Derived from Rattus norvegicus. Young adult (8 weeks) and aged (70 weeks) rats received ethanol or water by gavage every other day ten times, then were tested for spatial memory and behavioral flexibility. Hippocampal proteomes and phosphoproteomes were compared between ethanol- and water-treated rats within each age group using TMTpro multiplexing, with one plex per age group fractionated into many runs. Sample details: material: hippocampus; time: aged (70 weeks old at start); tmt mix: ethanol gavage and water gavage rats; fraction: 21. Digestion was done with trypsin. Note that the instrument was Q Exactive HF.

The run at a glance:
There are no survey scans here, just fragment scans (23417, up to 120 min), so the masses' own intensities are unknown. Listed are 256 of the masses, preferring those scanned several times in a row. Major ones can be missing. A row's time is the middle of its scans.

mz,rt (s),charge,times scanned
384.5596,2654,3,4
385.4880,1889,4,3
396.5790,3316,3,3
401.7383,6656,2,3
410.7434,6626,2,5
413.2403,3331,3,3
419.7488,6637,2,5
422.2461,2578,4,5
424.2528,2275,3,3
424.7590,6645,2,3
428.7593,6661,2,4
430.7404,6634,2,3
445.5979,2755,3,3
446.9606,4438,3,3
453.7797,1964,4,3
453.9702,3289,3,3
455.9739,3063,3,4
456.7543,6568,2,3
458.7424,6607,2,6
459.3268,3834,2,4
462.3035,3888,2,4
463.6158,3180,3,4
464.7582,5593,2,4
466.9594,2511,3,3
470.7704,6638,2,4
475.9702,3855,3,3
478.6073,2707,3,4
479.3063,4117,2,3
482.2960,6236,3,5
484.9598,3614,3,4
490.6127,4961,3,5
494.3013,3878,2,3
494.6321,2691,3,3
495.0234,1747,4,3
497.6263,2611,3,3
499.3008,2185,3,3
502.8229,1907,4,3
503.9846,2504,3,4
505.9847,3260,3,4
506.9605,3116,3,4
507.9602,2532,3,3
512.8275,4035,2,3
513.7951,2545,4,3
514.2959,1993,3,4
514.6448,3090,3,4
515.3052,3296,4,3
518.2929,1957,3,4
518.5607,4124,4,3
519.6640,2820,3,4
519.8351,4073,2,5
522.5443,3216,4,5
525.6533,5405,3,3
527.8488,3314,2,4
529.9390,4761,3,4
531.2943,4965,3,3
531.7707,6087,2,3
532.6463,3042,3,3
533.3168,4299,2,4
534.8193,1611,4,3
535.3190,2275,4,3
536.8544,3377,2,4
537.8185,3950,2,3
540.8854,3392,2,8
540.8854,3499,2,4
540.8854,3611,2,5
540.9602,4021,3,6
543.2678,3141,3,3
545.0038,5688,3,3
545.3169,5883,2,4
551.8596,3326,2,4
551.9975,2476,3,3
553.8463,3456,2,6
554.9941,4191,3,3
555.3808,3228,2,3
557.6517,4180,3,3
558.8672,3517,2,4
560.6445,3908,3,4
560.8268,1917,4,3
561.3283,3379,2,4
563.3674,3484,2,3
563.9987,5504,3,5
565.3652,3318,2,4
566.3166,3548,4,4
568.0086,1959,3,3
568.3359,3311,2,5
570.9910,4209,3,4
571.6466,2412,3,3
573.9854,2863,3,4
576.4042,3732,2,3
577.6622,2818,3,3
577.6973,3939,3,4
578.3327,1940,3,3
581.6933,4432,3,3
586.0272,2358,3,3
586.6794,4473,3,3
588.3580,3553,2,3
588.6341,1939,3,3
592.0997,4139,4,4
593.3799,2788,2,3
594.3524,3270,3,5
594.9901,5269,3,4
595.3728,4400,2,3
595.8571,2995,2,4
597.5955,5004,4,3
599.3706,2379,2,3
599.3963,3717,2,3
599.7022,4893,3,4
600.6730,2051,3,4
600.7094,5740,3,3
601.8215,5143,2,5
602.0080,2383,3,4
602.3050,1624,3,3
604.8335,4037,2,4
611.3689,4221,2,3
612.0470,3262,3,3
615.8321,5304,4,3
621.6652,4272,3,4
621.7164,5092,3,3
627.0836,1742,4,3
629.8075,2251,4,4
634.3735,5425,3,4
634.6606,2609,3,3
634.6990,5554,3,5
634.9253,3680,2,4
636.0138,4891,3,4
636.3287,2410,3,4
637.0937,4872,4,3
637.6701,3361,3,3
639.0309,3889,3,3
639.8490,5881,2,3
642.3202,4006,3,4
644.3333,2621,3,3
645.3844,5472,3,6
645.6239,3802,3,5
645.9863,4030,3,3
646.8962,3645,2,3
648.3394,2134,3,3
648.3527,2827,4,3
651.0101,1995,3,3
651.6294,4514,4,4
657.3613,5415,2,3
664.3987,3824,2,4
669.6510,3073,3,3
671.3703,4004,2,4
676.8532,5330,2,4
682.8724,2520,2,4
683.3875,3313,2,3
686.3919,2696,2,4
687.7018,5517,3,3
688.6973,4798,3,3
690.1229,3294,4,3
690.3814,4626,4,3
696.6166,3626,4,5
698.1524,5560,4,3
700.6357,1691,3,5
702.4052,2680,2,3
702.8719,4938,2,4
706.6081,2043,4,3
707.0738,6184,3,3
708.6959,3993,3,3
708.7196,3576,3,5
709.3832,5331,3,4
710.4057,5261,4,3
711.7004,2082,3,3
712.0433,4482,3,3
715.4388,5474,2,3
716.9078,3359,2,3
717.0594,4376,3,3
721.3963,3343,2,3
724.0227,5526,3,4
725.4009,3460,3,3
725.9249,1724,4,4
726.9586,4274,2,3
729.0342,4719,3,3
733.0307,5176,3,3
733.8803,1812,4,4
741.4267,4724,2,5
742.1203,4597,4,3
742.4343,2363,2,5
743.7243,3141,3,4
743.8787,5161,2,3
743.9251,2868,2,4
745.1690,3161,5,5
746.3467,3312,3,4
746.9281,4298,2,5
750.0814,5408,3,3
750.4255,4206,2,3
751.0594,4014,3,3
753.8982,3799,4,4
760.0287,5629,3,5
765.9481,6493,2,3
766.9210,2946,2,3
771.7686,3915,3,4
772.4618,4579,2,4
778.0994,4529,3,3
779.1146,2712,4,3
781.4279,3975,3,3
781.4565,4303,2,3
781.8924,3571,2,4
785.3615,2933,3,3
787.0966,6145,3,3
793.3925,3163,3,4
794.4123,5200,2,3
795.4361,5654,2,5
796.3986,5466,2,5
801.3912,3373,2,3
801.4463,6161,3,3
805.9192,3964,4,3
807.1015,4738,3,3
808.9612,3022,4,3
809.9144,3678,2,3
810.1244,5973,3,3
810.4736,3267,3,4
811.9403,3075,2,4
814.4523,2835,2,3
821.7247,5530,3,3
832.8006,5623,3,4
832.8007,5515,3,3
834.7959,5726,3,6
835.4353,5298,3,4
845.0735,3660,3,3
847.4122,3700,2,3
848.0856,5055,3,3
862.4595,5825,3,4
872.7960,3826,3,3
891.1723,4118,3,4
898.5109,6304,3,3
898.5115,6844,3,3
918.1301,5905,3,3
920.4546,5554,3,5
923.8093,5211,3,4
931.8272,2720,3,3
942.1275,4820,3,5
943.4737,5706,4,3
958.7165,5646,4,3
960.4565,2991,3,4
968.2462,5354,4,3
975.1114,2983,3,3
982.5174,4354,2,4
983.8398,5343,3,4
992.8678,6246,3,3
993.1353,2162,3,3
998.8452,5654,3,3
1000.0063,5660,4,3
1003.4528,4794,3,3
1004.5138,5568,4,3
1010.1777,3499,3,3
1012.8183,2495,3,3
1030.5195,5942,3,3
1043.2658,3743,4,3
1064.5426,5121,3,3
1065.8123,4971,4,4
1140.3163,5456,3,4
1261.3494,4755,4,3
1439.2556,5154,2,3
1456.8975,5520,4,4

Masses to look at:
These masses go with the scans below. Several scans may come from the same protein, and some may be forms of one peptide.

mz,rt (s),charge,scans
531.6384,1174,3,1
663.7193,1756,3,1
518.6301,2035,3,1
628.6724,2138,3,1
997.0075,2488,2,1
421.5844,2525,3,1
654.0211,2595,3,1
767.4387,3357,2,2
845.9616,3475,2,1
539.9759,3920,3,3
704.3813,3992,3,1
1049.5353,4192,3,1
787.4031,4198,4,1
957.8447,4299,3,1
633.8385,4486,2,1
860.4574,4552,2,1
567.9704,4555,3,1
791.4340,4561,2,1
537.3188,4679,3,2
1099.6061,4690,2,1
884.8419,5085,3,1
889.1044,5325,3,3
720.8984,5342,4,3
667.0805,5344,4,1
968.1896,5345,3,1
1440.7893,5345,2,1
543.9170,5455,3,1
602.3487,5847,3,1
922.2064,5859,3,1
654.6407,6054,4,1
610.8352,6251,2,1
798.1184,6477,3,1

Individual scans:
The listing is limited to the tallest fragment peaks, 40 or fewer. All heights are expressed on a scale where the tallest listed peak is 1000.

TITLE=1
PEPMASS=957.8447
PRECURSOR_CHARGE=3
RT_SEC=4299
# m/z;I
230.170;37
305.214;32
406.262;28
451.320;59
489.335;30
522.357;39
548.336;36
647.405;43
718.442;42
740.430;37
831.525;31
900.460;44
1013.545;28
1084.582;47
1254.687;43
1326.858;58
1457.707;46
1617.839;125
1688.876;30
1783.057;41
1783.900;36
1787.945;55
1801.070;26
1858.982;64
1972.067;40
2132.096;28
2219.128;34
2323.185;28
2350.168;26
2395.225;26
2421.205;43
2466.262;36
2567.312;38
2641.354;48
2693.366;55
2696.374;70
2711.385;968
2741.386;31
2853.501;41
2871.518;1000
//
Assignments: 451.32 is y(1) +K[TMTpro]; 522.36 is y(2) +A; 740.43 is y(4) +SM; 900.46 is y(5) +C[Carbamidomethyl]; 1013.55 is y(6) +L; 1084.58 is y(7) +A; 1254.69 is y(9) +AV; 1783.90 is y(13); 2395.23 is y(19); 2466.26 is y(20) +A; 406.26 is b(1) +[TMTpro]-T; 548.34 is b(3) +AA; 647.41 is b(4) +V; 718.44 is b(5) +A; 831.53 is b(6) +L; 1617.84 is b(12); 1688.88 is b(13) +A; 1787.95 is b(14) +V; 1858.98 is b(15) +A; 1972.07 is b(16) +L; 2132.10 is b(17) +C[Carbamidomethyl]; 2219.13 is b(18) +S; 2350.17 is b(19) +M; 2421.21 is b(20) +A; 2871.52 is precursor; 305.21 is intact tag
Sequences that fit:
  [TMTpro]-TAAVALQEEREDAVALC[Carbamidomethyl]SMAK[TMTpro] (high)

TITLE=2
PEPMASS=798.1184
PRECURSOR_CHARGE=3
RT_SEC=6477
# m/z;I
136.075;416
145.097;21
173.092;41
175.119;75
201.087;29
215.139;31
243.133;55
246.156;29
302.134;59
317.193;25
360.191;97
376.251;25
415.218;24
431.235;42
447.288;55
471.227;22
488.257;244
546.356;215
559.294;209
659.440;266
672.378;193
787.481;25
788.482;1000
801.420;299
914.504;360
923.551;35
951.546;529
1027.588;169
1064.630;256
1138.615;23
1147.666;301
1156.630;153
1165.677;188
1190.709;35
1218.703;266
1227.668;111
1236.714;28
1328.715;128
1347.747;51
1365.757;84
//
Assignments: 175.12 is y(1) +R; 246.16 is y(2) +A; 317.19 is y(3) +A; 431.24 is y(4) +N; 488.26 is y(5) +G; 559.29 is y(6) +A; 672.38 is y(7) +L; 801.42 is y(8) +E; 914.50 is y(9) +L; 1027.59 is y(10) +I; 1156.63 is y(11) +E; 1227.67 is y(12) +A; 1328.72 is y(13) +T; 376.25 is b(1) +[TMTpro]-A; 447.29 is b(2) +A; 546.36 is b(3) +V; 659.44 is b(4) +L; 788.48 is b(5) +E; 951.55 is b(6) +Y; 1064.63 is b(7) +L; 1165.68 is b(8) +T; 1236.71 is b(9) +A; 1365.76 is b(10) +E; 471.23 is y(5)-17; 1138.62 is y(11)-18; 1147.67 is b(8)-18; 1218.70 is b(9)-18; 1347.75 is b(10)-18; 923.55 is a(6); 145.10 is internal TA-28; 173.09 is internal TA; 201.09 is internal AE; 215.14 is internal LT; 243.13 is internal LE; 302.13 is internal TAE; 415.22 is internal LTAE; 136.08 is imm(Y)
Sequences that fit:
  [TMTpro]-AAVLEYLTAEILELAGNAAR (high)

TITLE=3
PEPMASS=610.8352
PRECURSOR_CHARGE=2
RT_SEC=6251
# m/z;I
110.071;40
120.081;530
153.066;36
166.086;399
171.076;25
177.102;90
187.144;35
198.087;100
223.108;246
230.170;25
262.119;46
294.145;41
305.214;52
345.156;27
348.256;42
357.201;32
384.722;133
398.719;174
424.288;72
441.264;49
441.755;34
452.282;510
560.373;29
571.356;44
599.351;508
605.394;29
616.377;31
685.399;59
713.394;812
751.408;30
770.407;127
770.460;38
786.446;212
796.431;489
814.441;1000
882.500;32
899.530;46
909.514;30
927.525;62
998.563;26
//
Assignments: 166.09 is y(1) +F; 223.11 is y(2) +G; 294.15 is y(3) +A; 452.28 is b(1) +[TMTpro]-F; 599.35 is b(2) +F; 713.39 is b(3) +N; 814.44 is b(4) +T; 927.53 is b(5) +L; 998.56 is b(6) +A; 796.43 is b(4)-18; 909.51 is b(5)-18; 424.29 is a(1); 571.36 is a(2); 685.40 is a(3); 786.45 is a(4); 899.53 is a(5); 262.12 is internal FN; 120.08 is imm(F); 305.21 is intact tag
Sequences that fit:
  [TMTpro]-FFNTLAGF (high)

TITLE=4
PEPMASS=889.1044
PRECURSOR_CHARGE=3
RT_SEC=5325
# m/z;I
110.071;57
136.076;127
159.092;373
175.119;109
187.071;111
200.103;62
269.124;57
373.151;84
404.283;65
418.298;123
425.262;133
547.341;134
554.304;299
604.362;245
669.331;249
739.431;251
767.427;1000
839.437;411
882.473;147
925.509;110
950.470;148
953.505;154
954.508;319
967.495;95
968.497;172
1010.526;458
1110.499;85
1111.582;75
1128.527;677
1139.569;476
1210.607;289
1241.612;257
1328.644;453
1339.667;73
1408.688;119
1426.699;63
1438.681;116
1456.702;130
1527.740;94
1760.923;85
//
Assignments: 175.12 is y(1) +R; 425.26 is y(3) +HL; 554.30 is y(4) +E; 669.33 is y(5) +D; 839.44 is y(7) +AV; 967.50 is y(8) +Q; 418.30 is b(1) +[TMTpro]-L; 547.34 is b(2) +E; 604.36 is b(3) +G; 767.43 is b(4) +Y; 953.51 is b(5) +W; 1010.53 is b(6) +G; 1139.57 is b(7) +E; 1210.61 is b(8) +A; 950.47 is y(8)-17; 1110.50 is y(9)-17; 1438.68 is y(12)-17; 739.43 is a(4); 925.51 is a(5); 187.07 is internal EG; 200.10 is internal AQ; 373.15 is internal WGE; 110.07 is imm(H); 136.08 is imm(Y); 159.09 is imm(W)
Sequences that fit:
  [TMTpro]-LEGYWGEAQSLC[Carbamidomethyl]QAVDEHLR (high)

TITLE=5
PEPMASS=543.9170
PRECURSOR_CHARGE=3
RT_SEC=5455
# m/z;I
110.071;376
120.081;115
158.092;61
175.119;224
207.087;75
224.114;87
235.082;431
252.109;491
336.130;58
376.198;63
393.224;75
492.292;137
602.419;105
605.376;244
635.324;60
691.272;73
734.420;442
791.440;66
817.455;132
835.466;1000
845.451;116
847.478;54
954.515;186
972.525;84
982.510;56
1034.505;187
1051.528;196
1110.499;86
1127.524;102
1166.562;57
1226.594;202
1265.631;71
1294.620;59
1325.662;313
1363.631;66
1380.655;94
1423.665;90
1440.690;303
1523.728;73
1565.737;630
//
Assignments: -
Sequences that fit: no peptide assigned

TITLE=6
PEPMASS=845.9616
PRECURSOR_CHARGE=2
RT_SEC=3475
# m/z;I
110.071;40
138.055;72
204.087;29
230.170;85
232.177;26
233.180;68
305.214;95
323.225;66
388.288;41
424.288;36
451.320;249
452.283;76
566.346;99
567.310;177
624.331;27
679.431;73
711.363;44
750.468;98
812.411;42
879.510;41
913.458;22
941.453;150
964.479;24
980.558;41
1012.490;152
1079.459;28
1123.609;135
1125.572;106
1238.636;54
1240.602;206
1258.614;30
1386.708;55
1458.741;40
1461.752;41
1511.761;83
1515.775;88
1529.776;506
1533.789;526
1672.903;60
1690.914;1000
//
Assignments: 451.32 is y(1) +K[TMTpro]; 566.35 is y(2) +D; 679.43 is y(3) +L; 750.47 is y(4) +A; 879.51 is y(5) +E; 980.56 is y(6) +T; 452.28 is b(1) +[TMTpro]-F; 567.31 is b(2) +N[Deamidated]; 624.33 is b(3) +G; 711.36 is b(4) +S; 812.41 is b(5) +T; 941.45 is b(6) +E; 1012.49 is b(7) +A; 1125.57 is b(8) +L; 1240.60 is b(9) +D; 424.29 is a(1); 913.46 is a(6); 1690.91 is precursor; 305.21 is intact tag
Sequences that fit:
  [TMTpro]-FN[Deamidated]GSTEALDK[TMTpro] (high)

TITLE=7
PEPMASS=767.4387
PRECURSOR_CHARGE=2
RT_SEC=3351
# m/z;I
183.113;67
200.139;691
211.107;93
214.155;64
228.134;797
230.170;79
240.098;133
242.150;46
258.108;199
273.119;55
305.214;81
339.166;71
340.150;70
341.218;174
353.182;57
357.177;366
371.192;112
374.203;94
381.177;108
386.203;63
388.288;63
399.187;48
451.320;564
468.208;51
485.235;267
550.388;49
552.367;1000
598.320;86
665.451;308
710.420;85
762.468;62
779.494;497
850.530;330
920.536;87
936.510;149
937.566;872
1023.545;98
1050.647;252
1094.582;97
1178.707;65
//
Assignments: 451.32 is y(1) +K[TMTpro]; 550.39 is y(2) +V; 710.42 is y(3) +C[Carbamidomethyl]; 936.51 is y(5) +PE; 1023.55 is y(6) +S; 1094.58 is y(7) +A; 228.13 is b(2) +NI; 341.22 is b(3) +L; 211.11 is b(2)-17; 200.14 is a(2); 305.21 is intact tag
Sequences that fit:
  NILVASPEC[Carbamidomethyl]VK[TMTpro] (high)

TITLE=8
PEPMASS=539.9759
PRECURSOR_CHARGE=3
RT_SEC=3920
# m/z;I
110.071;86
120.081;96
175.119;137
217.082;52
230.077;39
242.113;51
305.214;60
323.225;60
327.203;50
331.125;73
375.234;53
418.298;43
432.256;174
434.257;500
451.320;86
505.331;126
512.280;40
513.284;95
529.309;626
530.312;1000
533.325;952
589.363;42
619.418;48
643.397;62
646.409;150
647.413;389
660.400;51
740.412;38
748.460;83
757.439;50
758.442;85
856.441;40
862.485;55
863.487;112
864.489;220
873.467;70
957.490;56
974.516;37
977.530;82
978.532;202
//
Assignments: 175.12 is y(1) +R; 375.23 is y(3) +SI; 432.26 is y(4) +G; 529.31 is y(5) +P; 434.26 is b(1) +[TMTpro]-E; 533.33 is b(2) +V; 646.41 is b(3) +I; 862.49 is b(5) +TD; 512.28 is y(5)-17; 505.33 is a(2); 217.08 is internal TD; 230.08 is internal DN; 242.11 is internal PGS; 331.13 is internal TDN; 305.21 is intact tag
Sequences that fit:
  [TMTpro]-EVITDNLPGSIR (high)

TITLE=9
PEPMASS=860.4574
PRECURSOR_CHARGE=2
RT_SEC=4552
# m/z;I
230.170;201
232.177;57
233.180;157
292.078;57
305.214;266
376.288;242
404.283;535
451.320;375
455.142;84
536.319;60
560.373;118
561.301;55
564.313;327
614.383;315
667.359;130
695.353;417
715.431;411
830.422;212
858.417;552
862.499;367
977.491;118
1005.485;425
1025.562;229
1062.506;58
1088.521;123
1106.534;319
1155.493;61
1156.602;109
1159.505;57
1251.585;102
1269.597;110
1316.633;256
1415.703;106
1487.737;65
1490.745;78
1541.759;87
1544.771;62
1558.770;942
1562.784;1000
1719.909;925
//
Assignments: 451.32 is y(1) +K[TMTpro]; 614.38 is y(2) +Y; 715.43 is y(3) +T; 862.50 is y(4) +F; 1025.56 is y(5) +Y; 1156.60 is y(6) +M; 1316.63 is y(7) +C[Carbamidomethyl]; 404.28 is b(1) +[TMTpro]-V; 564.31 is b(2) +C[Carbamidomethyl]; 695.35 is b(3) +M; 858.42 is b(4) +Y; 1005.49 is b(5) +F; 1106.53 is b(6) +T; 1269.60 is b(7) +Y; 1088.52 is b(6)-18; 1251.59 is b(7)-18; 376.29 is a(1); 536.32 is a(2); 667.36 is a(3); 830.42 is a(4); 977.49 is a(5); 1719.91 is precursor; 292.08 is internal C[Carbamidomethyl]M; 455.14 is internal C[Carbamidomethyl]MY; 305.21 is intact tag
Sequences that fit:
  [TMTpro]-VC[Carbamidomethyl]MYFTYK[TMTpro] (high)

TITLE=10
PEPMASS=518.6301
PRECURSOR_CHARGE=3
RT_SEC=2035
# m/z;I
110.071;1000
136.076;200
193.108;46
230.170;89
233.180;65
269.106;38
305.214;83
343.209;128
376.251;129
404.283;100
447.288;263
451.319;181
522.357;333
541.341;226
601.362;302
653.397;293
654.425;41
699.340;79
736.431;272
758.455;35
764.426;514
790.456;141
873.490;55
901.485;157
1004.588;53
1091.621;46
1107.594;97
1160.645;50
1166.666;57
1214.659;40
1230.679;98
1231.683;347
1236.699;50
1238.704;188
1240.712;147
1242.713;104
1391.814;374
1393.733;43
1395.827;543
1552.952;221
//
Assignments: 451.32 is y(1) +K[TMTpro]; 522.36 is y(2) +A; 653.40 is y(3) +M; 790.46 is y(4) +H; 1107.59 is y(7) +PGY; 376.25 is b(1) +[TMTpro]-A; 447.29 is b(2) +A; 601.36 is b(4) +PG; 764.43 is b(5) +Y; 901.49 is b(6) +H; 736.43 is a(5); 873.49 is a(6); 269.11 is internal HM; 110.07 is imm(H); 136.08 is imm(Y); 305.21 is intact tag
Sequences that fit:
  [TMTpro]-AAPGYHMAK[TMTpro] (high)

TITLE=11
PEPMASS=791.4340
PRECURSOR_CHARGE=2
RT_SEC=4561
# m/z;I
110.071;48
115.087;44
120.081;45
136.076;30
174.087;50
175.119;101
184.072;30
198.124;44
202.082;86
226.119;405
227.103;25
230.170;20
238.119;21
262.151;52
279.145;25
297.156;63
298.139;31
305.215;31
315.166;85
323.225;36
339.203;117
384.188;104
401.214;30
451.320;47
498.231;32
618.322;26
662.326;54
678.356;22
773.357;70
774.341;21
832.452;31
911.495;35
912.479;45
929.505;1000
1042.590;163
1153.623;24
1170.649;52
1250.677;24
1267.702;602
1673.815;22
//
Assignments: 175.12 is y(1) +R; 262.15 is y(2) +S; 618.32 is y(5) +NLE; 832.45 is y(7) +TL; 929.51 is y(8) +P; 1042.59 is y(9) +I; 1170.65 is y(10) +Q; 1267.70 is y(11) +P; 202.08 is b(2) +NS; 315.17 is b(3) +L; 911.50 is y(8)-18; 912.48 is y(8)-17; 1153.62 is y(10)-17; 1250.68 is y(11)-17; 184.07 is b(2)-18; 297.16 is b(3)-18; 298.14 is b(3)-17; 174.09 is a(2); 198.12 is internal PQ-28; 226.12 is internal PQ; 339.20 is internal LPQ
Sequences that fit:
  NSLPQIPTLNLESR (high)

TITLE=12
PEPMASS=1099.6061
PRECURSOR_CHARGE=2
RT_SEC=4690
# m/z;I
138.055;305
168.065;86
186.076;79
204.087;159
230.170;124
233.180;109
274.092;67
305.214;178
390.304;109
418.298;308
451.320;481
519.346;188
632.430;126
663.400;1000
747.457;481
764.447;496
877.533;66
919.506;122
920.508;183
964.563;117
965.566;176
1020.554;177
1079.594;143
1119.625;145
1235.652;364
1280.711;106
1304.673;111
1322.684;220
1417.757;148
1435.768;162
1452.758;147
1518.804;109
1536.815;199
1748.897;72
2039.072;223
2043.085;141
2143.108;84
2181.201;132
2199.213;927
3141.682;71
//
Assignments: 451.32 is y(1) +K[TMTpro]; 663.40 is y(3) +PD; 764.45 is y(4) +T; 877.53 is y(5) +I; 964.56 is y(6) +S; 1079.59 is y(7) +D; 418.30 is b(1) +[TMTpro]-L; 519.35 is b(2) +T; 632.43 is b(3) +L; 747.46 is b(4) +D; 919.51 is b(6) +GD; 1020.55 is b(7) +T; 1119.63 is b(8) +V; 390.30 is a(1); 305.21 is intact tag
Sequences that fit:
  [TMTpro]-LTLDGDTVDSITPDK[TMTpro] (high)

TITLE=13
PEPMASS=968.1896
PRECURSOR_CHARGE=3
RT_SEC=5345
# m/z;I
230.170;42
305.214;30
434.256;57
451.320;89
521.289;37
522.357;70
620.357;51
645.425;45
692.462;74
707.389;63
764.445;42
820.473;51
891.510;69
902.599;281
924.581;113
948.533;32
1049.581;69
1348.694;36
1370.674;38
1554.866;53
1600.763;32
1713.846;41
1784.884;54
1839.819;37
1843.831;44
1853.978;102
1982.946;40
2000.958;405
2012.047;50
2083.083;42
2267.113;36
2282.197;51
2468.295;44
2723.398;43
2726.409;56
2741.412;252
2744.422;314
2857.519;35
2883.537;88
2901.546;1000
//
Assignments: 451.32 is y(1) +K[TMTpro]; 522.36 is y(2) +A; 692.46 is y(4) +GL; 902.60 is y(6) +PL; 1554.87 is y(12); 1853.98 is y(15) +PSD; 2012.05 is y(17) +GT; 2083.08 is y(18) +A; 434.26 is b(1) +[TMTpro]-E; 521.29 is b(2) +S; 620.36 is b(3) +V; 707.39 is b(4) +S; 820.47 is b(5) +L; 891.51 is b(6) +A; 948.53 is b(7) +G; 1049.58 is b(8) +T; 1348.69 is b(11) +PSD; 1600.76 is b(13) +E[Cation:Na]T; 1713.85 is b(14) +L; 1784.88 is b(15) +A; 2000.96 is b(17) +TD; 1982.95 is b(17)-18; 305.21 is intact tag
Sequences that fit:
  [TMTpro]-ESVSLAGTPSDETLATDPLGLAK[TMTpro], carrying a sodium ion in place of a proton (+21.982 Da) at an undetermined site (fairly high)

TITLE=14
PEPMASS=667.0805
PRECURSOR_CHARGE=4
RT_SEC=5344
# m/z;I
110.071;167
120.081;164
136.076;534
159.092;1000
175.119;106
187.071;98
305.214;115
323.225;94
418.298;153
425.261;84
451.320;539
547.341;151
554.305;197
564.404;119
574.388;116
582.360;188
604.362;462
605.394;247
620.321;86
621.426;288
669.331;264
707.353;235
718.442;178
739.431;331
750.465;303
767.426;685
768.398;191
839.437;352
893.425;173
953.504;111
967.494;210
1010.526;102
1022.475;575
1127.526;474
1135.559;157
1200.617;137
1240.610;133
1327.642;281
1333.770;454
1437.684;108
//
Same neutral mass as scan 4, in a different charge state and at about the same time. Shared peaks include scan 4's b(5), b(6), y(1), y(3), y(4), y(5), y(7) and y(8).
Assignments: 175.12 is y(1) +R; 425.26 is y(3) +HL; 554.31 is y(4) +E; 669.33 is y(5) +D; 768.40 is y(6) +V; 839.44 is y(7) +A; 967.49 is y(8) +Q; 1127.53 is y(9) +C[Carbamidomethyl]; 1240.61 is y(10) +L; 1327.64 is y(11) +S; 418.30 is b(1) +[TMTpro]-L; 547.34 is b(2) +E; 604.36 is b(3) +G; 767.43 is b(4) +Y; 953.50 is b(5) +W; 1010.53 is b(6) +G; 1437.68 is y(12)-18; 1022.48 is y(17)-18^2; 739.43 is a(4); 187.07 is internal EG; 110.07 is imm(H); 136.08 is imm(Y); 159.09 is imm(W); 305.21 is intact tag
Sequences that fit:
  [TMTpro]-LEGYWGEAQSLC[Carbamidomethyl]QAVDEHLR (high)

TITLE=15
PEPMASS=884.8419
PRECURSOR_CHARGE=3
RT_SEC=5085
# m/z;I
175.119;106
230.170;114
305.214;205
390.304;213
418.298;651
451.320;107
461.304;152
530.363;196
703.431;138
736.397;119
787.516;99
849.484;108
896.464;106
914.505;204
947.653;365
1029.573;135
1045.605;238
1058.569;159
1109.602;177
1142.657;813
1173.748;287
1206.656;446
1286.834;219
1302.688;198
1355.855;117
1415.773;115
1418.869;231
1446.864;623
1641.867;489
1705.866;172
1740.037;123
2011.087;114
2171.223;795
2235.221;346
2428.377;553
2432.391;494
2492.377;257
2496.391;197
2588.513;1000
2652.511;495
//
Assignments: 175.12 is y(1) +R; 1109.60 is y(9); 1206.66 is y(10) +P; 1705.87 is y(14); 2235.22 is y(16) +PK[TMTpro]; 418.30 is b(1) +[TMTpro]-L; 947.65 is b(3) +PK[TMTpro]; 1173.75 is b(5) +PE; 1286.83 is b(6) +L; 1446.86 is b(7) +C[Carbamidomethyl]; 1740.04 is b(10) +PPV; 736.40 is y(6)-64; 849.48 is y(7)-64; 1045.61 is y(9)-64; 1142.66 is y(10)-64; 1302.69 is y(11)-64; 1415.77 is y(12)-64; 1641.87 is y(14)-64; 2171.22 is y(16)-64; 390.30 is a(1); 1418.87 is a(7); 2652.51 is precursor; 1029.57 is internal PK[TMTpro]PELC[Carbamidomethyl]; 305.21 is intact tag
Sequences that fit:
  [TMTpro]-LPK[TMTpro]PELC[Carbamidomethyl]PPVLYTLM[Oxidation]TR (high)

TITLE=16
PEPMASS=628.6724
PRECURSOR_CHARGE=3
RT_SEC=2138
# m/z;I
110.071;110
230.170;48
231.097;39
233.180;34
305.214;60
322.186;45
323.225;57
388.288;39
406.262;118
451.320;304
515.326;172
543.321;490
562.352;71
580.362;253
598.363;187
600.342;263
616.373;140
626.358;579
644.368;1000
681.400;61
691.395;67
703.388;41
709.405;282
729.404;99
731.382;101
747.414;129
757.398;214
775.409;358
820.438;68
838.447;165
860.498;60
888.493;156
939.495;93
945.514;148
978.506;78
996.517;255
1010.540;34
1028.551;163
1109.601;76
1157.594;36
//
Assignments: 451.32 is y(1) +K[TMTpro]; 580.36 is y(2) +E; 709.41 is y(3) +E; 838.45 is y(4) +E; 939.50 is y(5) +T; 996.52 is y(6) +G; 1109.60 is y(7) +L; 406.26 is b(1) +[TMTpro]-T; 543.32 is b(2) +H; 644.37 is b(3) +T; 775.41 is b(4) +M; 888.49 is b(5) +L; 945.51 is b(6) +G; 562.35 is y(2)-18; 691.40 is y(3)-18; 820.44 is y(4)-18; 978.51 is y(6)-18; 626.36 is b(3)-18; 757.40 is b(4)-18; 1028.55 is b(7)-18; 1157.59 is b(8)-18; 515.33 is a(2); 616.37 is a(3); 747.41 is a(4); 860.50 is a(5); 231.10 is internal TE; 110.07 is imm(H); 305.21 is intact tag
Sequences that fit:
  [TMTpro]-THTMLGTEEEK[TMTpro] (high)

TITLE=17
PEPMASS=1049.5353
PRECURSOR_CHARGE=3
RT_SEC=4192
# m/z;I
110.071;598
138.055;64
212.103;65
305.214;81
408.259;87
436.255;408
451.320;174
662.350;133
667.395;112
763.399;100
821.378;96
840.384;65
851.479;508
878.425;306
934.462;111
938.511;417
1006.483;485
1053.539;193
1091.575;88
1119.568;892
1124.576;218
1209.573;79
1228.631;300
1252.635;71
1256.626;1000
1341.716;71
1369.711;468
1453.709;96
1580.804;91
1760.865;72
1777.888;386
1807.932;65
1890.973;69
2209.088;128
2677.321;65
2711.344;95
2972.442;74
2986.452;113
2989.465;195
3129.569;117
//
Assignments: 451.32 is y(1) +K[TMTpro]; 667.40 is y(3) +SE; 851.48 is y(5) +PS; 938.51 is y(6) +S; 1053.54 is y(7) +D; 1124.58 is y(8) +A; 1252.64 is y(9) +Q; 1453.71 is y(11) +NS; 1777.89 is y(14) +PNL; 1890.97 is y(15) +L; 2711.34 is y(22); 436.26 is b(1) +[TMTpro]-M; 662.35 is b(3) +PE; 763.40 is b(4) +T; 878.43 is b(5) +D; 1006.48 is b(6) +Q; 1119.57 is b(7) +L; 1256.63 is b(8) +H; 1369.71 is b(9) +L; 1580.80 is b(11) +PN; 1807.93 is b(13) +LN; 2209.09 is b(17); 1760.87 is y(14)-17; 408.26 is a(1); 1091.58 is a(7); 1228.63 is a(8); 1341.72 is a(9); 212.10 is internal PN; 110.07 is imm(H); 305.21 is intact tag
Sequences that fit:
  [TMTpro]-MPETDQLHLPNLNSQADSPSSEK[TMTpro] (high)

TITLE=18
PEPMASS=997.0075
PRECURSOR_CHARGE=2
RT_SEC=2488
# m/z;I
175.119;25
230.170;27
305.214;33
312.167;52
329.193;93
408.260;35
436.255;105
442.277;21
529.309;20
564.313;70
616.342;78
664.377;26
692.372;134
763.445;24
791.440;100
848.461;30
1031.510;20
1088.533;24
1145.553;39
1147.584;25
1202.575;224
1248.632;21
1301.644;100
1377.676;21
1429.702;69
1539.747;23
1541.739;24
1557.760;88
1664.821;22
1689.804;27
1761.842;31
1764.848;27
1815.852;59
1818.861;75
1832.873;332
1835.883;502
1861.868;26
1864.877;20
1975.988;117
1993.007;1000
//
Assignments: 175.12 is y(1) +R; 329.19 is y(3) +PG; 442.28 is y(4) +L; 529.31 is y(5) +S; 616.34 is y(6) +S; 1031.51 is y(10); 1088.53 is y(11) +G; 1145.55 is y(12) +G; 1202.58 is y(13) +G; 1301.64 is y(14) +V; 1429.70 is y(15) +Q; 1557.76 is y(16) +Q; 436.26 is b(1) +[TMTpro]-M; 564.31 is b(2) +Q; 692.37 is b(3) +Q; 791.44 is b(4) +V; 848.46 is b(5) +G; 1147.58 is b(9); 1248.63 is b(10) +T; 1377.68 is b(11) +E; 1664.82 is b(14) +SSL; 312.17 is y(3)-17; 1539.75 is y(16)-18; 408.26 is a(1); 664.38 is a(3); 763.45 is a(4); 1993.01 is precursor; 305.21 is intact tag
Sequences that fit:
  [TMTpro]-MQQVGGGGQTESSLPGR (high)

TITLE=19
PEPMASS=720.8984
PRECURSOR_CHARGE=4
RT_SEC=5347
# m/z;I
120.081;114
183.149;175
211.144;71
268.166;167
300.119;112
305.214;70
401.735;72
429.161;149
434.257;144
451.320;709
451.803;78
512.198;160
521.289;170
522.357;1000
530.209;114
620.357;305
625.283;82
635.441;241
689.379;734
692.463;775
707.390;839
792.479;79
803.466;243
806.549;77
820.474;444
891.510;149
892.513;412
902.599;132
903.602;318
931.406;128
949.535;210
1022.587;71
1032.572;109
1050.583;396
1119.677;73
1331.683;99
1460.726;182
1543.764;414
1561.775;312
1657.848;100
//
Against scan 13, the neutral mass is about 21.98 Da lighter. Recurring here: that scan's b(3), b(4), b(5), b(6), y(1), y(2), y(4) and y(6).
Assignments: 451.32 is y(1) +K[TMTpro]; 522.36 is y(2) +A; 635.44 is y(3) +L; 692.46 is y(4) +G; 902.60 is y(6) +PL; 451.80 is y(6)^2; 434.26 is b(1) +[TMTpro]-E; 521.29 is b(2) +S; 620.36 is b(3) +V; 707.39 is b(4) +S; 820.47 is b(5) +L; 891.51 is b(6) +A; 689.38 is b(4)-18; 792.48 is a(5); 183.15 is internal PL-28; 211.14 is internal PL; 268.17 is internal PLG; 300.12 is internal PSD; 429.16 is internal PSDE; 530.21 is internal PSDET; 305.21 is intact tag
Sequences that fit:
  [TMTpro]-ESVSLAGTPSDETLATDPLGLAK[TMTpro] (high)

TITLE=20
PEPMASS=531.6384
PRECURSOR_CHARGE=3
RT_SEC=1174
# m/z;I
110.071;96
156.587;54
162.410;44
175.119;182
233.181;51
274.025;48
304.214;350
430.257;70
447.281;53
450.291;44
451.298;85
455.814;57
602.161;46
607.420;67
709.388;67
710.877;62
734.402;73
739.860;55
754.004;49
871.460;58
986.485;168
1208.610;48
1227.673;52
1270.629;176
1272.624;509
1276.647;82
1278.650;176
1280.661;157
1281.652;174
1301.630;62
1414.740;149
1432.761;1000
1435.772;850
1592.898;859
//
Assignments: 175.12 is y(1) +R; 607.42 is y(2) +K[TMTpro]; 304.21 is y(2)^2; 430.26 is y(4)^2 +HD; 734.40 is b(4); 871.46 is b(5) +H; 986.49 is b(6) +D; 1592.90 is precursor; 110.07 is imm(H)
Sequences that fit:
  [TMTpro]-TAQEHDK[TMTpro]R (fairly high)

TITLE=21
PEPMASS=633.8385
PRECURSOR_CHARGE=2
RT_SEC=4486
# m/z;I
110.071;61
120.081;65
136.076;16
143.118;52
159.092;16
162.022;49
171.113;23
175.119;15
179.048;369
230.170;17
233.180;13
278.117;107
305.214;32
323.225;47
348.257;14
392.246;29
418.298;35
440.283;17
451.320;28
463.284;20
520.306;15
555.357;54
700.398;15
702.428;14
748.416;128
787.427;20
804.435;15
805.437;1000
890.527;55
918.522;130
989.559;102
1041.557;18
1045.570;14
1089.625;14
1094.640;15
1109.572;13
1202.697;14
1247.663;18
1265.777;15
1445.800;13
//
Assignments: 179.05 is y(1) +C[Carbamidomethyl]; 278.12 is y(2) +V; 392.25 is b(1) +[TMTpro]-S; 463.28 is b(2) +A; 520.31 is b(3) +G; 748.42 is b(5) +DL; 805.44 is b(6) +G; 918.52 is b(7) +I; 989.56 is b(8) +A; 787.43 is b(6)-18; 890.53 is a(7); 143.12 is internal LG-28; 171.11 is internal LG; 305.21 is intact tag
Sequences that fit:
  [TMTpro]-SAGDLGIAVC[Carbamidomethyl] (high)

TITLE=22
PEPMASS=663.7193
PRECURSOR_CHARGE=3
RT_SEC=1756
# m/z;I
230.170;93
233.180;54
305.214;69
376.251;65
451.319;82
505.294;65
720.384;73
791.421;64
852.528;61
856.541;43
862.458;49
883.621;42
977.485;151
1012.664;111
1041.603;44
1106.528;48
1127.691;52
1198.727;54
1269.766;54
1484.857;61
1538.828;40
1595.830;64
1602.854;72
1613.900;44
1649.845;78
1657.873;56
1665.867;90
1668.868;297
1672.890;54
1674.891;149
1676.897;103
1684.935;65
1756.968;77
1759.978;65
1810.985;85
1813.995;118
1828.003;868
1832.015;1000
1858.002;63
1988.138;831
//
Assignments: 451.32 is y(1) +K[TMTpro]; 883.62 is y(2) +K[TMTpro]; 1012.66 is y(3) +E; 1127.69 is y(4) +D; 1198.73 is y(5) +A; 1269.77 is y(6) +A; 1484.86 is y(8) +SQ; 1613.90 is y(9) +E; 376.25 is b(1) +[TMTpro]-A; 505.29 is b(2) +E; 720.38 is b(4) +SQ; 791.42 is b(5) +A; 862.46 is b(6) +A; 977.49 is b(7) +D; 1106.53 is b(8) +E; 1538.83 is b(9) +K[TMTpro]; 305.21 is intact tag
Sequences that fit:
  [TMTpro]-AESQAADEK[TMTpro]K[TMTpro] (high)

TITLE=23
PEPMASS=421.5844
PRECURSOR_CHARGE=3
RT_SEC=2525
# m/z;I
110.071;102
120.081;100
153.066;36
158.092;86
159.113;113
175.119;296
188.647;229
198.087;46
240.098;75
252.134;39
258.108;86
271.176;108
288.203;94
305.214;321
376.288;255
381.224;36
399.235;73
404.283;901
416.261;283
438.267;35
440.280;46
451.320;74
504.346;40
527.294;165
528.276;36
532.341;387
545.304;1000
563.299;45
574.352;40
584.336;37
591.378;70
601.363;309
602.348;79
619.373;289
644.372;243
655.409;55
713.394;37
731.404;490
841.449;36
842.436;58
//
Assignments: 175.12 is y(1) +R; 288.20 is y(2) +I; 416.26 is y(3) +Q; 545.30 is y(4) +E; 644.37 is y(5) +V; 731.40 is y(6) +S; 404.28 is b(1) +[TMTpro]-V; 532.34 is b(2) +Q; 619.37 is b(3) +S; 158.09 is y(1)-17; 271.18 is y(2)-17; 399.24 is y(3)-17; 527.29 is y(4)-18; 528.28 is y(4)-17; 713.39 is y(6)-18; 841.45 is y(7)-18; 842.44 is y(7)-17; 601.36 is b(3)-18; 602.35 is b(3)-17; 376.29 is a(1); 504.35 is a(2); 591.38 is a(3); 240.10 is internal EQ-18; 258.11 is internal EQ; 305.21 is intact tag
Sequences that fit:
  [TMTpro]-VQSVEQIR (high)

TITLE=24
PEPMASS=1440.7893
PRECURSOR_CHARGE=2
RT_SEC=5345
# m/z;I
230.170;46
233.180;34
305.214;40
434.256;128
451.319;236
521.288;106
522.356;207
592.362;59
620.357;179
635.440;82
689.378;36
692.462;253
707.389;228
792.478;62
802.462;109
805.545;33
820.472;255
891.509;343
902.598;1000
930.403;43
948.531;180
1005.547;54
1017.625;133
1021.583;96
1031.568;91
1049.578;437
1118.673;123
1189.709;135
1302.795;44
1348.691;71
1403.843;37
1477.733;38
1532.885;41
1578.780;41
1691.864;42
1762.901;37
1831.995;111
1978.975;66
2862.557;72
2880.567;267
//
Same neutral mass as scan 19, in a different charge state and at about the same time. Recurring here: that scan's b(4), b(5), b(6), y(1), y(2), y(3), y(4) and y(6).
Assignments: 451.32 is y(1) +K[TMTpro]; 522.36 is y(2) +A; 635.44 is y(3) +L; 692.46 is y(4) +G; 805.55 is y(5) +L; 902.60 is y(6) +P; 1017.63 is y(7) +D; 1118.67 is y(8) +T; 1189.71 is y(9) +A; 1302.80 is y(10) +L; 1403.84 is y(11) +T; 1532.89 is y(12) +E; 1832.00 is y(15) +PSD; 434.26 is b(1) +[TMTpro]-E; 521.29 is b(2) +S; 620.36 is b(3) +V; 707.39 is b(4) +S; 820.47 is b(5) +L; 891.51 is b(6) +A; 948.53 is b(7) +G; 1049.58 is b(8) +T; 1348.69 is b(11) +PSD; 1477.73 is b(12) +E; 1578.78 is b(13) +T; 1691.86 is b(14) +L; 1762.90 is b(15) +A; 1978.98 is b(17) +TD; 689.38 is b(4)-18; 802.46 is b(5)-18; 1031.57 is b(8)-18; 592.36 is a(3); 792.48 is a(5); 1021.58 is a(8); 2880.57 is precursor; 305.21 is intact tag
Sequences that fit:
  [TMTpro]-ESVSLAGTPSDETLATDPLGLAK[TMTpro] (high)

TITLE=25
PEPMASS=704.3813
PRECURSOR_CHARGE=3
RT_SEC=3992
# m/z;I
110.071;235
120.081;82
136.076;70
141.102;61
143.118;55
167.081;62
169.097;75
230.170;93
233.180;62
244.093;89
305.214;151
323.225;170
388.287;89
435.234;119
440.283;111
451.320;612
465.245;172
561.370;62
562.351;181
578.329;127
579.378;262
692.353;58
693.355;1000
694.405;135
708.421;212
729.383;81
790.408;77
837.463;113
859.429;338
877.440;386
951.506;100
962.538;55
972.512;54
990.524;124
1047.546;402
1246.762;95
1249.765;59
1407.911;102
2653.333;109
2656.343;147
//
Assignments: 451.32 is y(1) +K[TMTpro]; 579.38 is y(2) +Q; 708.42 is y(3) +E; 837.46 is y(4) +E; 951.51 is y(5) +N; 465.25 is b(1) +[TMTpro]-C[Carbamidomethyl]; 578.33 is b(2) +I; 693.36 is b(3) +D; 790.41 is b(4) +P; 877.44 is b(5) +S; 990.52 is b(6) +L; 1047.55 is b(7) +G; 561.37 is y(2)-18; 562.35 is y(2)-17; 859.43 is b(5)-18; 972.51 is b(6)-18; 244.09 is internal NE; 305.21 is intact tag
Sequences that fit:
  [TMTpro]-C[Carbamidomethyl]IDPSLGLNEEQK[TMTpro] (high)

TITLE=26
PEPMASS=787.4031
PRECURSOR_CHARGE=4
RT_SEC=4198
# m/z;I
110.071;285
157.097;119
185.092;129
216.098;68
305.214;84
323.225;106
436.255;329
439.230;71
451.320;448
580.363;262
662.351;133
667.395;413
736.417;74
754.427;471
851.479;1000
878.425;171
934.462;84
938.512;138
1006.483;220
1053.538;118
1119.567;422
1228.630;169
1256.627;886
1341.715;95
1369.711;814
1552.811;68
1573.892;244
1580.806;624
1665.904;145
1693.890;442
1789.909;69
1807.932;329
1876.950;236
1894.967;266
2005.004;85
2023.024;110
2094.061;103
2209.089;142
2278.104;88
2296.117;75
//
Same neutral mass as scan 17, at another charge and at about the same time. Shared peaks include scan 17's b(11), b(13), b(17), y(1), y(3), y(5), y(6) and y(7).
Assignments: 451.32 is y(1) +K[TMTpro]; 580.36 is y(2) +E; 667.40 is y(3) +S; 754.43 is y(4) +S; 851.48 is y(5) +P; 938.51 is y(6) +S; 1053.54 is y(7) +D; 436.26 is b(1) +[TMTpro]-M; 662.35 is b(3) +PE; 878.43 is b(5) +TD; 1006.48 is b(6) +Q; 1119.57 is b(7) +L; 1256.63 is b(8) +H; 1369.71 is b(9) +L; 1580.81 is b(11) +PN; 1693.89 is b(12) +L; 1807.93 is b(13) +N; 1894.97 is b(14) +S; 2023.02 is b(15) +Q; 2094.06 is b(16) +A; 2209.09 is b(17) +D; 2296.12 is b(18) +S; 736.42 is y(4)-18; 1789.91 is b(13)-18; 1876.95 is b(14)-18; 2005.00 is b(15)-18; 2278.10 is b(18)-18; 1228.63 is a(8); 1341.72 is a(9); 1552.81 is a(11); 1665.90 is a(12); 157.10 is internal SP-28; 185.09 is internal SP; 216.10 is internal SQ; 439.23 is internal PNLN; 110.07 is imm(H); 305.21 is intact tag
Sequences that fit:
  [TMTpro]-MPETDQLHLPNLNSQADSPSSEK[TMTpro] (high)

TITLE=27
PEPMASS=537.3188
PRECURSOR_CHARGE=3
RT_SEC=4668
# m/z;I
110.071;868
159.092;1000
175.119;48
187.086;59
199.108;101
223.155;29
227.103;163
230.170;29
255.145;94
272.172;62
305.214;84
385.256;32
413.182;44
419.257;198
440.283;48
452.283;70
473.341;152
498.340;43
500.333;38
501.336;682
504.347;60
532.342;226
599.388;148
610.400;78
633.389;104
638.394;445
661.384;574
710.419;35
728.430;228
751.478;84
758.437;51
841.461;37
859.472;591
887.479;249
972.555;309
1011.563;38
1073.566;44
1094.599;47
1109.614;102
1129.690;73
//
Assignments: 175.12 is y(1) +R; 272.17 is y(2) +P; 385.26 is y(3) +L; 498.34 is y(4) +L; 599.39 is y(5) +T; 728.43 is y(6) +E; 859.47 is y(7) +M; 972.56 is y(8) +L; 1109.61 is y(9) +H; 501.34 is b(2) +[TMTpro]-PV; 638.39 is b(3) +H; 751.48 is b(4) +L; 1011.56 is b(6) +ME; 255.15 is y(2)-17; 710.42 is y(6)-18; 841.46 is y(7)-18; 1094.60 is b(7)-18; 473.34 is a(2); 610.40 is a(3); 110.07 is imm(H); 305.21 is intact tag
Sequences that fit:
  [TMTpro]-PVHLMETLLPR (high)

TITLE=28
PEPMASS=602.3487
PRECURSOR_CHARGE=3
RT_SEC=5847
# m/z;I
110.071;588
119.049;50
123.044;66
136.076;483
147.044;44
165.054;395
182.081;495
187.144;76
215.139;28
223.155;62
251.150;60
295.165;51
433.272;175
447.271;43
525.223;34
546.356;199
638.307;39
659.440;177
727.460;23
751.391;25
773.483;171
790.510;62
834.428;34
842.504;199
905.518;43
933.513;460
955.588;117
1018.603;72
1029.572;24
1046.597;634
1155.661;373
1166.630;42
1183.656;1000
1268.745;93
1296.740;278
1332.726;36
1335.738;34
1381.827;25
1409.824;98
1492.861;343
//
Assignments: 182.08 is y(1) +Y; 295.17 is y(2) +L; 433.27 is b(1) +[TMTpro]-Q; 546.36 is b(2) +L; 659.44 is b(3) +L; 773.48 is b(4) +N; 933.51 is b(5) +C[Carbamidomethyl]; 1046.60 is b(6) +L; 1183.66 is b(7) +H; 1296.74 is b(8) +I; 1409.82 is b(9) +I; 1029.57 is b(6)-17; 1166.63 is b(7)-17; 1492.86 is b(10)-18; 905.52 is a(5); 1018.60 is a(6); 1155.66 is a(7); 1268.75 is a(8); 1381.83 is a(9); 187.14 is internal IT-28; 215.14 is internal IT; 223.16 is internal LH-28; 251.15 is internal LH; 525.22 is internal NC[Carbamidomethyl]LH; 110.07 is imm(H); 136.08 is imm(Y)
Sequences that fit:
  [TMTpro]-QLLNC[Carbamidomethyl]LHIITLY (high)

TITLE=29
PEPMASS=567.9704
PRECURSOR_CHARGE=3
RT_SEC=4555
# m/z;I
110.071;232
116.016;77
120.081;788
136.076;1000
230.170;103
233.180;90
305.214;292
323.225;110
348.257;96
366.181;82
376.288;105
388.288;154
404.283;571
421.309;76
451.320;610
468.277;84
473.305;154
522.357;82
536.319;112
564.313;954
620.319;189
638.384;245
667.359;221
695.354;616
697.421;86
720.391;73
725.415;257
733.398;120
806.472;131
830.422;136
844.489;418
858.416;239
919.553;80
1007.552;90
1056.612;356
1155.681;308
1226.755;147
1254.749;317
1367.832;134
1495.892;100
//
Compared with scan 9, the neutral mass is about 18.01 Da lighter. Recurring here: that scan's b(1), b(2), b(3), b(4) and y(1). Moved by the same mass: scan 9's y(3) to 697.42, y(4) to 844.49, y(5) to 1007.55.
Assignments: 451.32 is y(1) +K[TMTpro]; 697.42 is y(3) +T[Dehydrated]Y; 844.49 is y(4) +F; 1007.55 is y(5) +Y; 404.28 is b(1) +[TMTpro]-V; 564.31 is b(2) +C[Carbamidomethyl]; 695.35 is b(3) +M; 858.42 is b(4) +Y; 376.29 is a(1); 536.32 is a(2); 667.36 is a(3); 830.42 is a(4); 120.08 is imm(F); 136.08 is imm(Y); 305.21 is intact tag
Sequences that fit:
  [TMTpro]-VC[Carbamidomethyl]MYFT[Dehydrated]YK[TMTpro] (fairly high)

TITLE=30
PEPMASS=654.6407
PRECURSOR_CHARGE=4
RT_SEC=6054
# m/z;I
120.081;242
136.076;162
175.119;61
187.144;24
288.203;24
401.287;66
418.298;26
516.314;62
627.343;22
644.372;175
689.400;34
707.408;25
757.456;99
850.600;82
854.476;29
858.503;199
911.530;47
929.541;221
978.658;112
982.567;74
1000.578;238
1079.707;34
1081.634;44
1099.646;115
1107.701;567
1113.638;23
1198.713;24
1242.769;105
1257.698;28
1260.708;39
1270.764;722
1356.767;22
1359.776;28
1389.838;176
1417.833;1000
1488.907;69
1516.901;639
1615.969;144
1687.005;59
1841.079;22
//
Assignments: 175.12 is y(1) +R; 288.20 is y(2) +I; 401.29 is y(3) +I; 516.31 is y(4) +D; 644.37 is y(5) +Q; 757.46 is y(6) +L; 858.50 is y(7) +T; 929.54 is y(8) +A; 1000.58 is y(9) +A; 1099.65 is y(10) +V; 1198.71 is y(11) +V; 418.30 is b(1) +[TMTpro]-L; 850.60 is b(2) +K[TMTpro]; 978.66 is b(3) +Q; 1107.70 is b(4) +E; 1270.76 is b(5) +Y; 1417.83 is b(6) +F; 1516.90 is b(7) +V; 1615.97 is b(8) +V; 1687.01 is b(9) +A; 627.34 is y(5)-17; 911.53 is y(8)-18; 982.57 is y(9)-18; 1081.63 is y(10)-18; 1841.08 is b(11)-18; 1079.71 is a(4); 1242.77 is a(5); 1389.84 is a(6); 1488.91 is a(7); 120.08 is imm(F); 136.08 is imm(Y)
Sequences that fit:
  [TMTpro]-LK[TMTpro]QEYFVVAATLQDIIR (high)

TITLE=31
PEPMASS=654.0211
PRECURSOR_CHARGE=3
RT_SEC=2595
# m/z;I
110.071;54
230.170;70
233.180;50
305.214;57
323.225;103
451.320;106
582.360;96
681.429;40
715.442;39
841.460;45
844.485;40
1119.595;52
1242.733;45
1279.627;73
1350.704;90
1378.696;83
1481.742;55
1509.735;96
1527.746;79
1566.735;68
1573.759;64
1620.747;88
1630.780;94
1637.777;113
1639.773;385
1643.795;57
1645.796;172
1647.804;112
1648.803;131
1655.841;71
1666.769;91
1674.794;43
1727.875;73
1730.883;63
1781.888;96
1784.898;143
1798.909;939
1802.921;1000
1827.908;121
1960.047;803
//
Assignments: 451.32 is y(1) +K[TMTpro]; 582.36 is y(2) +M; 681.43 is y(3) +V; 841.46 is y(4) +C[Carbamidomethyl]; 1119.60 is b(7); 1279.63 is b(8) +C[Carbamidomethyl]; 1378.70 is b(9) +V; 1509.74 is b(10) +M; 715.44 is b(4)-17; 844.49 is b(5)-17; 1350.70 is a(9); 1481.74 is a(10); 1960.05 is precursor; 305.21 is intact tag
Sequences that fit:
  [TMTpro]-ASLREEEC[Carbamidomethyl]VMK[TMTpro] (medium)

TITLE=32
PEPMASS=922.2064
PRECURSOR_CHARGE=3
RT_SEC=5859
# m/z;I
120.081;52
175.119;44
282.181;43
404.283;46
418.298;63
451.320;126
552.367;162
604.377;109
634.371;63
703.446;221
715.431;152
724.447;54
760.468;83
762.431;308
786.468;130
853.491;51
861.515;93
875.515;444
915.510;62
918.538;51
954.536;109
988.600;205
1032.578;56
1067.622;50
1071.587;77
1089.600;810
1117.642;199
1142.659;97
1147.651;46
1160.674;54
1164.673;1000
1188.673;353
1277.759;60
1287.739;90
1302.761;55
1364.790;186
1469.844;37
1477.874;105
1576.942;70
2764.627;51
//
Assignments: 175.12 is y(1) +R; 724.45 is y(6); 853.49 is y(7) +E; 954.54 is y(8) +T; 1067.62 is y(9) +L; 1164.67 is y(10) +P; 1277.76 is y(11) +I; 1364.79 is y(12) +S; 1477.87 is y(13) +I; 1576.94 is y(14) +V; 418.30 is b(1) +[TMTpro]-L; 604.38 is b(2) +W; 703.45 is b(3) +V; 760.47 is b(4) +G; 861.52 is b(5) +T; 918.54 is b(6) +G; 1032.58 is b(7) +N; 1089.60 is b(8) +G; 1188.67 is b(9) +V; 1287.74 is b(10) +V; 1147.65 is y(10)-17; 1071.59 is b(8)-18; 1469.84 is b(12)-18; 1160.67 is a(9)
Sequences that fit:
  [TMTpro]-LWVGTGNGVVISIPLTETVVLHR (high)

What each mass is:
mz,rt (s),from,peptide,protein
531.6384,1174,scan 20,[TMTpro]-TAQEHDK[TMTpro]R,Vta1
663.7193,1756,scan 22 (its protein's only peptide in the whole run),[TMTpro]-AESQAADEK[TMTpro]K[TMTpro],Smarcc2 (rests on one peptide)
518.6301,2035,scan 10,[TMTpro]-AAPGYHMAK[TMTpro],Pygm (or a close relative)
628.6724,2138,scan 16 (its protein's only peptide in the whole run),[TMTpro]-THTMLGTEEEK[TMTpro],Washc1 (rests on one peptide)
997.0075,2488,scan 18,[TMTpro]-MQQVGGGGQTESSLPGR,Mapk8ip3
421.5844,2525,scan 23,[TMTpro]-VQSVEQIR,Ctbp1 (or a close relative)
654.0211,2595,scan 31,[TMTpro]-ASLREEEC[Carbamidomethyl]VMK[TMTpro] (uncertain),"Ptk2b, if the peptide is right"
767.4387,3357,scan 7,NILVASPEC[Carbamidomethyl]VK[TMTpro],Ptk2b
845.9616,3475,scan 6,[TMTpro]-FN[Deamidated]GSTEALDK[TMTpro],Ppp1r9b
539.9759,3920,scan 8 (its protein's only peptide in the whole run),[TMTpro]-EVITDNLPGSIR,Slc32a1 (rests on one peptide)
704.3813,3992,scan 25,[TMTpro]-C[Carbamidomethyl]IDPSLGLNEEQK[TMTpro],Acad8
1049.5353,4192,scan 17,[TMTpro]-MPETDQLHLPNLNSQADSPSSEK[TMTpro],Limch1
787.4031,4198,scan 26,[TMTpro]-MPETDQLHLPNLNSQADSPSSEK[TMTpro],Limch1
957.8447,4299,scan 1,[TMTpro]-TAAVALQEEREDAVALC[Carbamidomethyl]SMAK[TMTpro],Acad8
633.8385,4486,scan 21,[TMTpro]-SAGDLGIAVC[Carbamidomethyl],Ctbp1
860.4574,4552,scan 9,[TMTpro]-VC[Carbamidomethyl]MYFTYK[TMTpro],Eloc
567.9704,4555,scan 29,[TMTpro]-VC[Carbamidomethyl]MYFT[Dehydrated]YK[TMTpro],Eloc
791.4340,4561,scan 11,NSLPQIPTLNLESR,Ptk2b
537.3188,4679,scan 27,[TMTpro]-PVHLMETLLPR,Pygm
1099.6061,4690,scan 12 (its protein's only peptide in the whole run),[TMTpro]-LTLDGDTVDSITPDK[TMTpro],Ddhd1 (rests on one peptide)
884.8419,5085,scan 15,[TMTpro]-LPK[TMTpro]PELC[Carbamidomethyl]PPVLYTLM[Oxidation]TR,Ptk2b
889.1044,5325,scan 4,[TMTpro]-LEGYWGEAQSLC[Carbamidomethyl]QAVDEHLR,Ppp1r9b
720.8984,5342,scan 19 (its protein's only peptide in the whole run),[TMTpro]-ESVSLAGTPSDETLATDPLGLAK[TMTpro],Ppfia3 (rests on one peptide)
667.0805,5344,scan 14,[TMTpro]-LEGYWGEAQSLC[Carbamidomethyl]QAVDEHLR,Ppp1r9b
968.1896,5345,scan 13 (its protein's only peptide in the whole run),[TMTpro]-ESVSLAGTPSDETLATDPLGLAK[TMTpro] with a sodium ion in place of a proton (+21.982 Da) (unlocalised),Ppfia3 (rests on one peptide)
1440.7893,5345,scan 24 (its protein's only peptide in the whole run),[TMTpro]-ESVSLAGTPSDETLATDPLGLAK[TMTpro],Ppfia3 (rests on one peptide)
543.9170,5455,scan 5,unknown,-
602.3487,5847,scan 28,[TMTpro]-QLLNC[Carbamidomethyl]LHIITLY,Pygm (or a close relative)
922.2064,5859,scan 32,[TMTpro]-LWVGTGNGVVISIPLTETVVLHR,Mapk8ip3
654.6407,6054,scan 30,[TMTpro]-LK[TMTpro]QEYFVVAATLQDIIR,Pygm (or a close relative)
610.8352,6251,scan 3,[TMTpro]-FFNTLAGF,Ptk2b
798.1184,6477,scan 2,[TMTpro]-AAVLEYLTAEILELAGNAAR,Histone H2A type 1-C (P0C169) (or a close relative)

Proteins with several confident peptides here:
- Scans 1 and 25: 2 peptides of Isobutyryl-CoA dehydrogenase, mitochondrial (Acad8, A0A8I5ZQL5). These scans cover residues 32-44 and 333-353 of its 413 residues.
- Scans 3, 7, 11 and 15: 4 peptides of Protein-tyrosine kinase 2-beta (Ptk2b, P70600). These scans cover residues 250-257, 374-387, 554-564 and 644-660 of its 1009 residues. Scan 31 may belong here too.
- Scans 4, 6 and 14: 2 peptides of Neurabin-2 (Ppp1r9b, O35274). These scans cover residues 189-198 and 723-742 of its 817 residues.
- Scans 10, 27, 28 and 30: 4 peptides of Glycogen phosphorylase, muscle form (Pygm, P09812). These scans cover residues 294-310, 389-399, 577-588 and 610-618 of its 842 residues. 3 of the peptides could also come from a close relative.
- Scans 18 and 32: 2 peptides of C-Jun-amino-terminal kinase-interacting protein 3 (Mapk8ip3, E9PSK7). These scans cover residues 184-200 and 1143-1165 of its 1322 residues.
- Scans 21 and 23: 2 peptides of C-terminal-binding protein 1 (Ctbp1, Q9Z2F5). These scans cover residues 98-107 and 145-152 of its 430 residues. 1 of the peptides could also come from a close relative.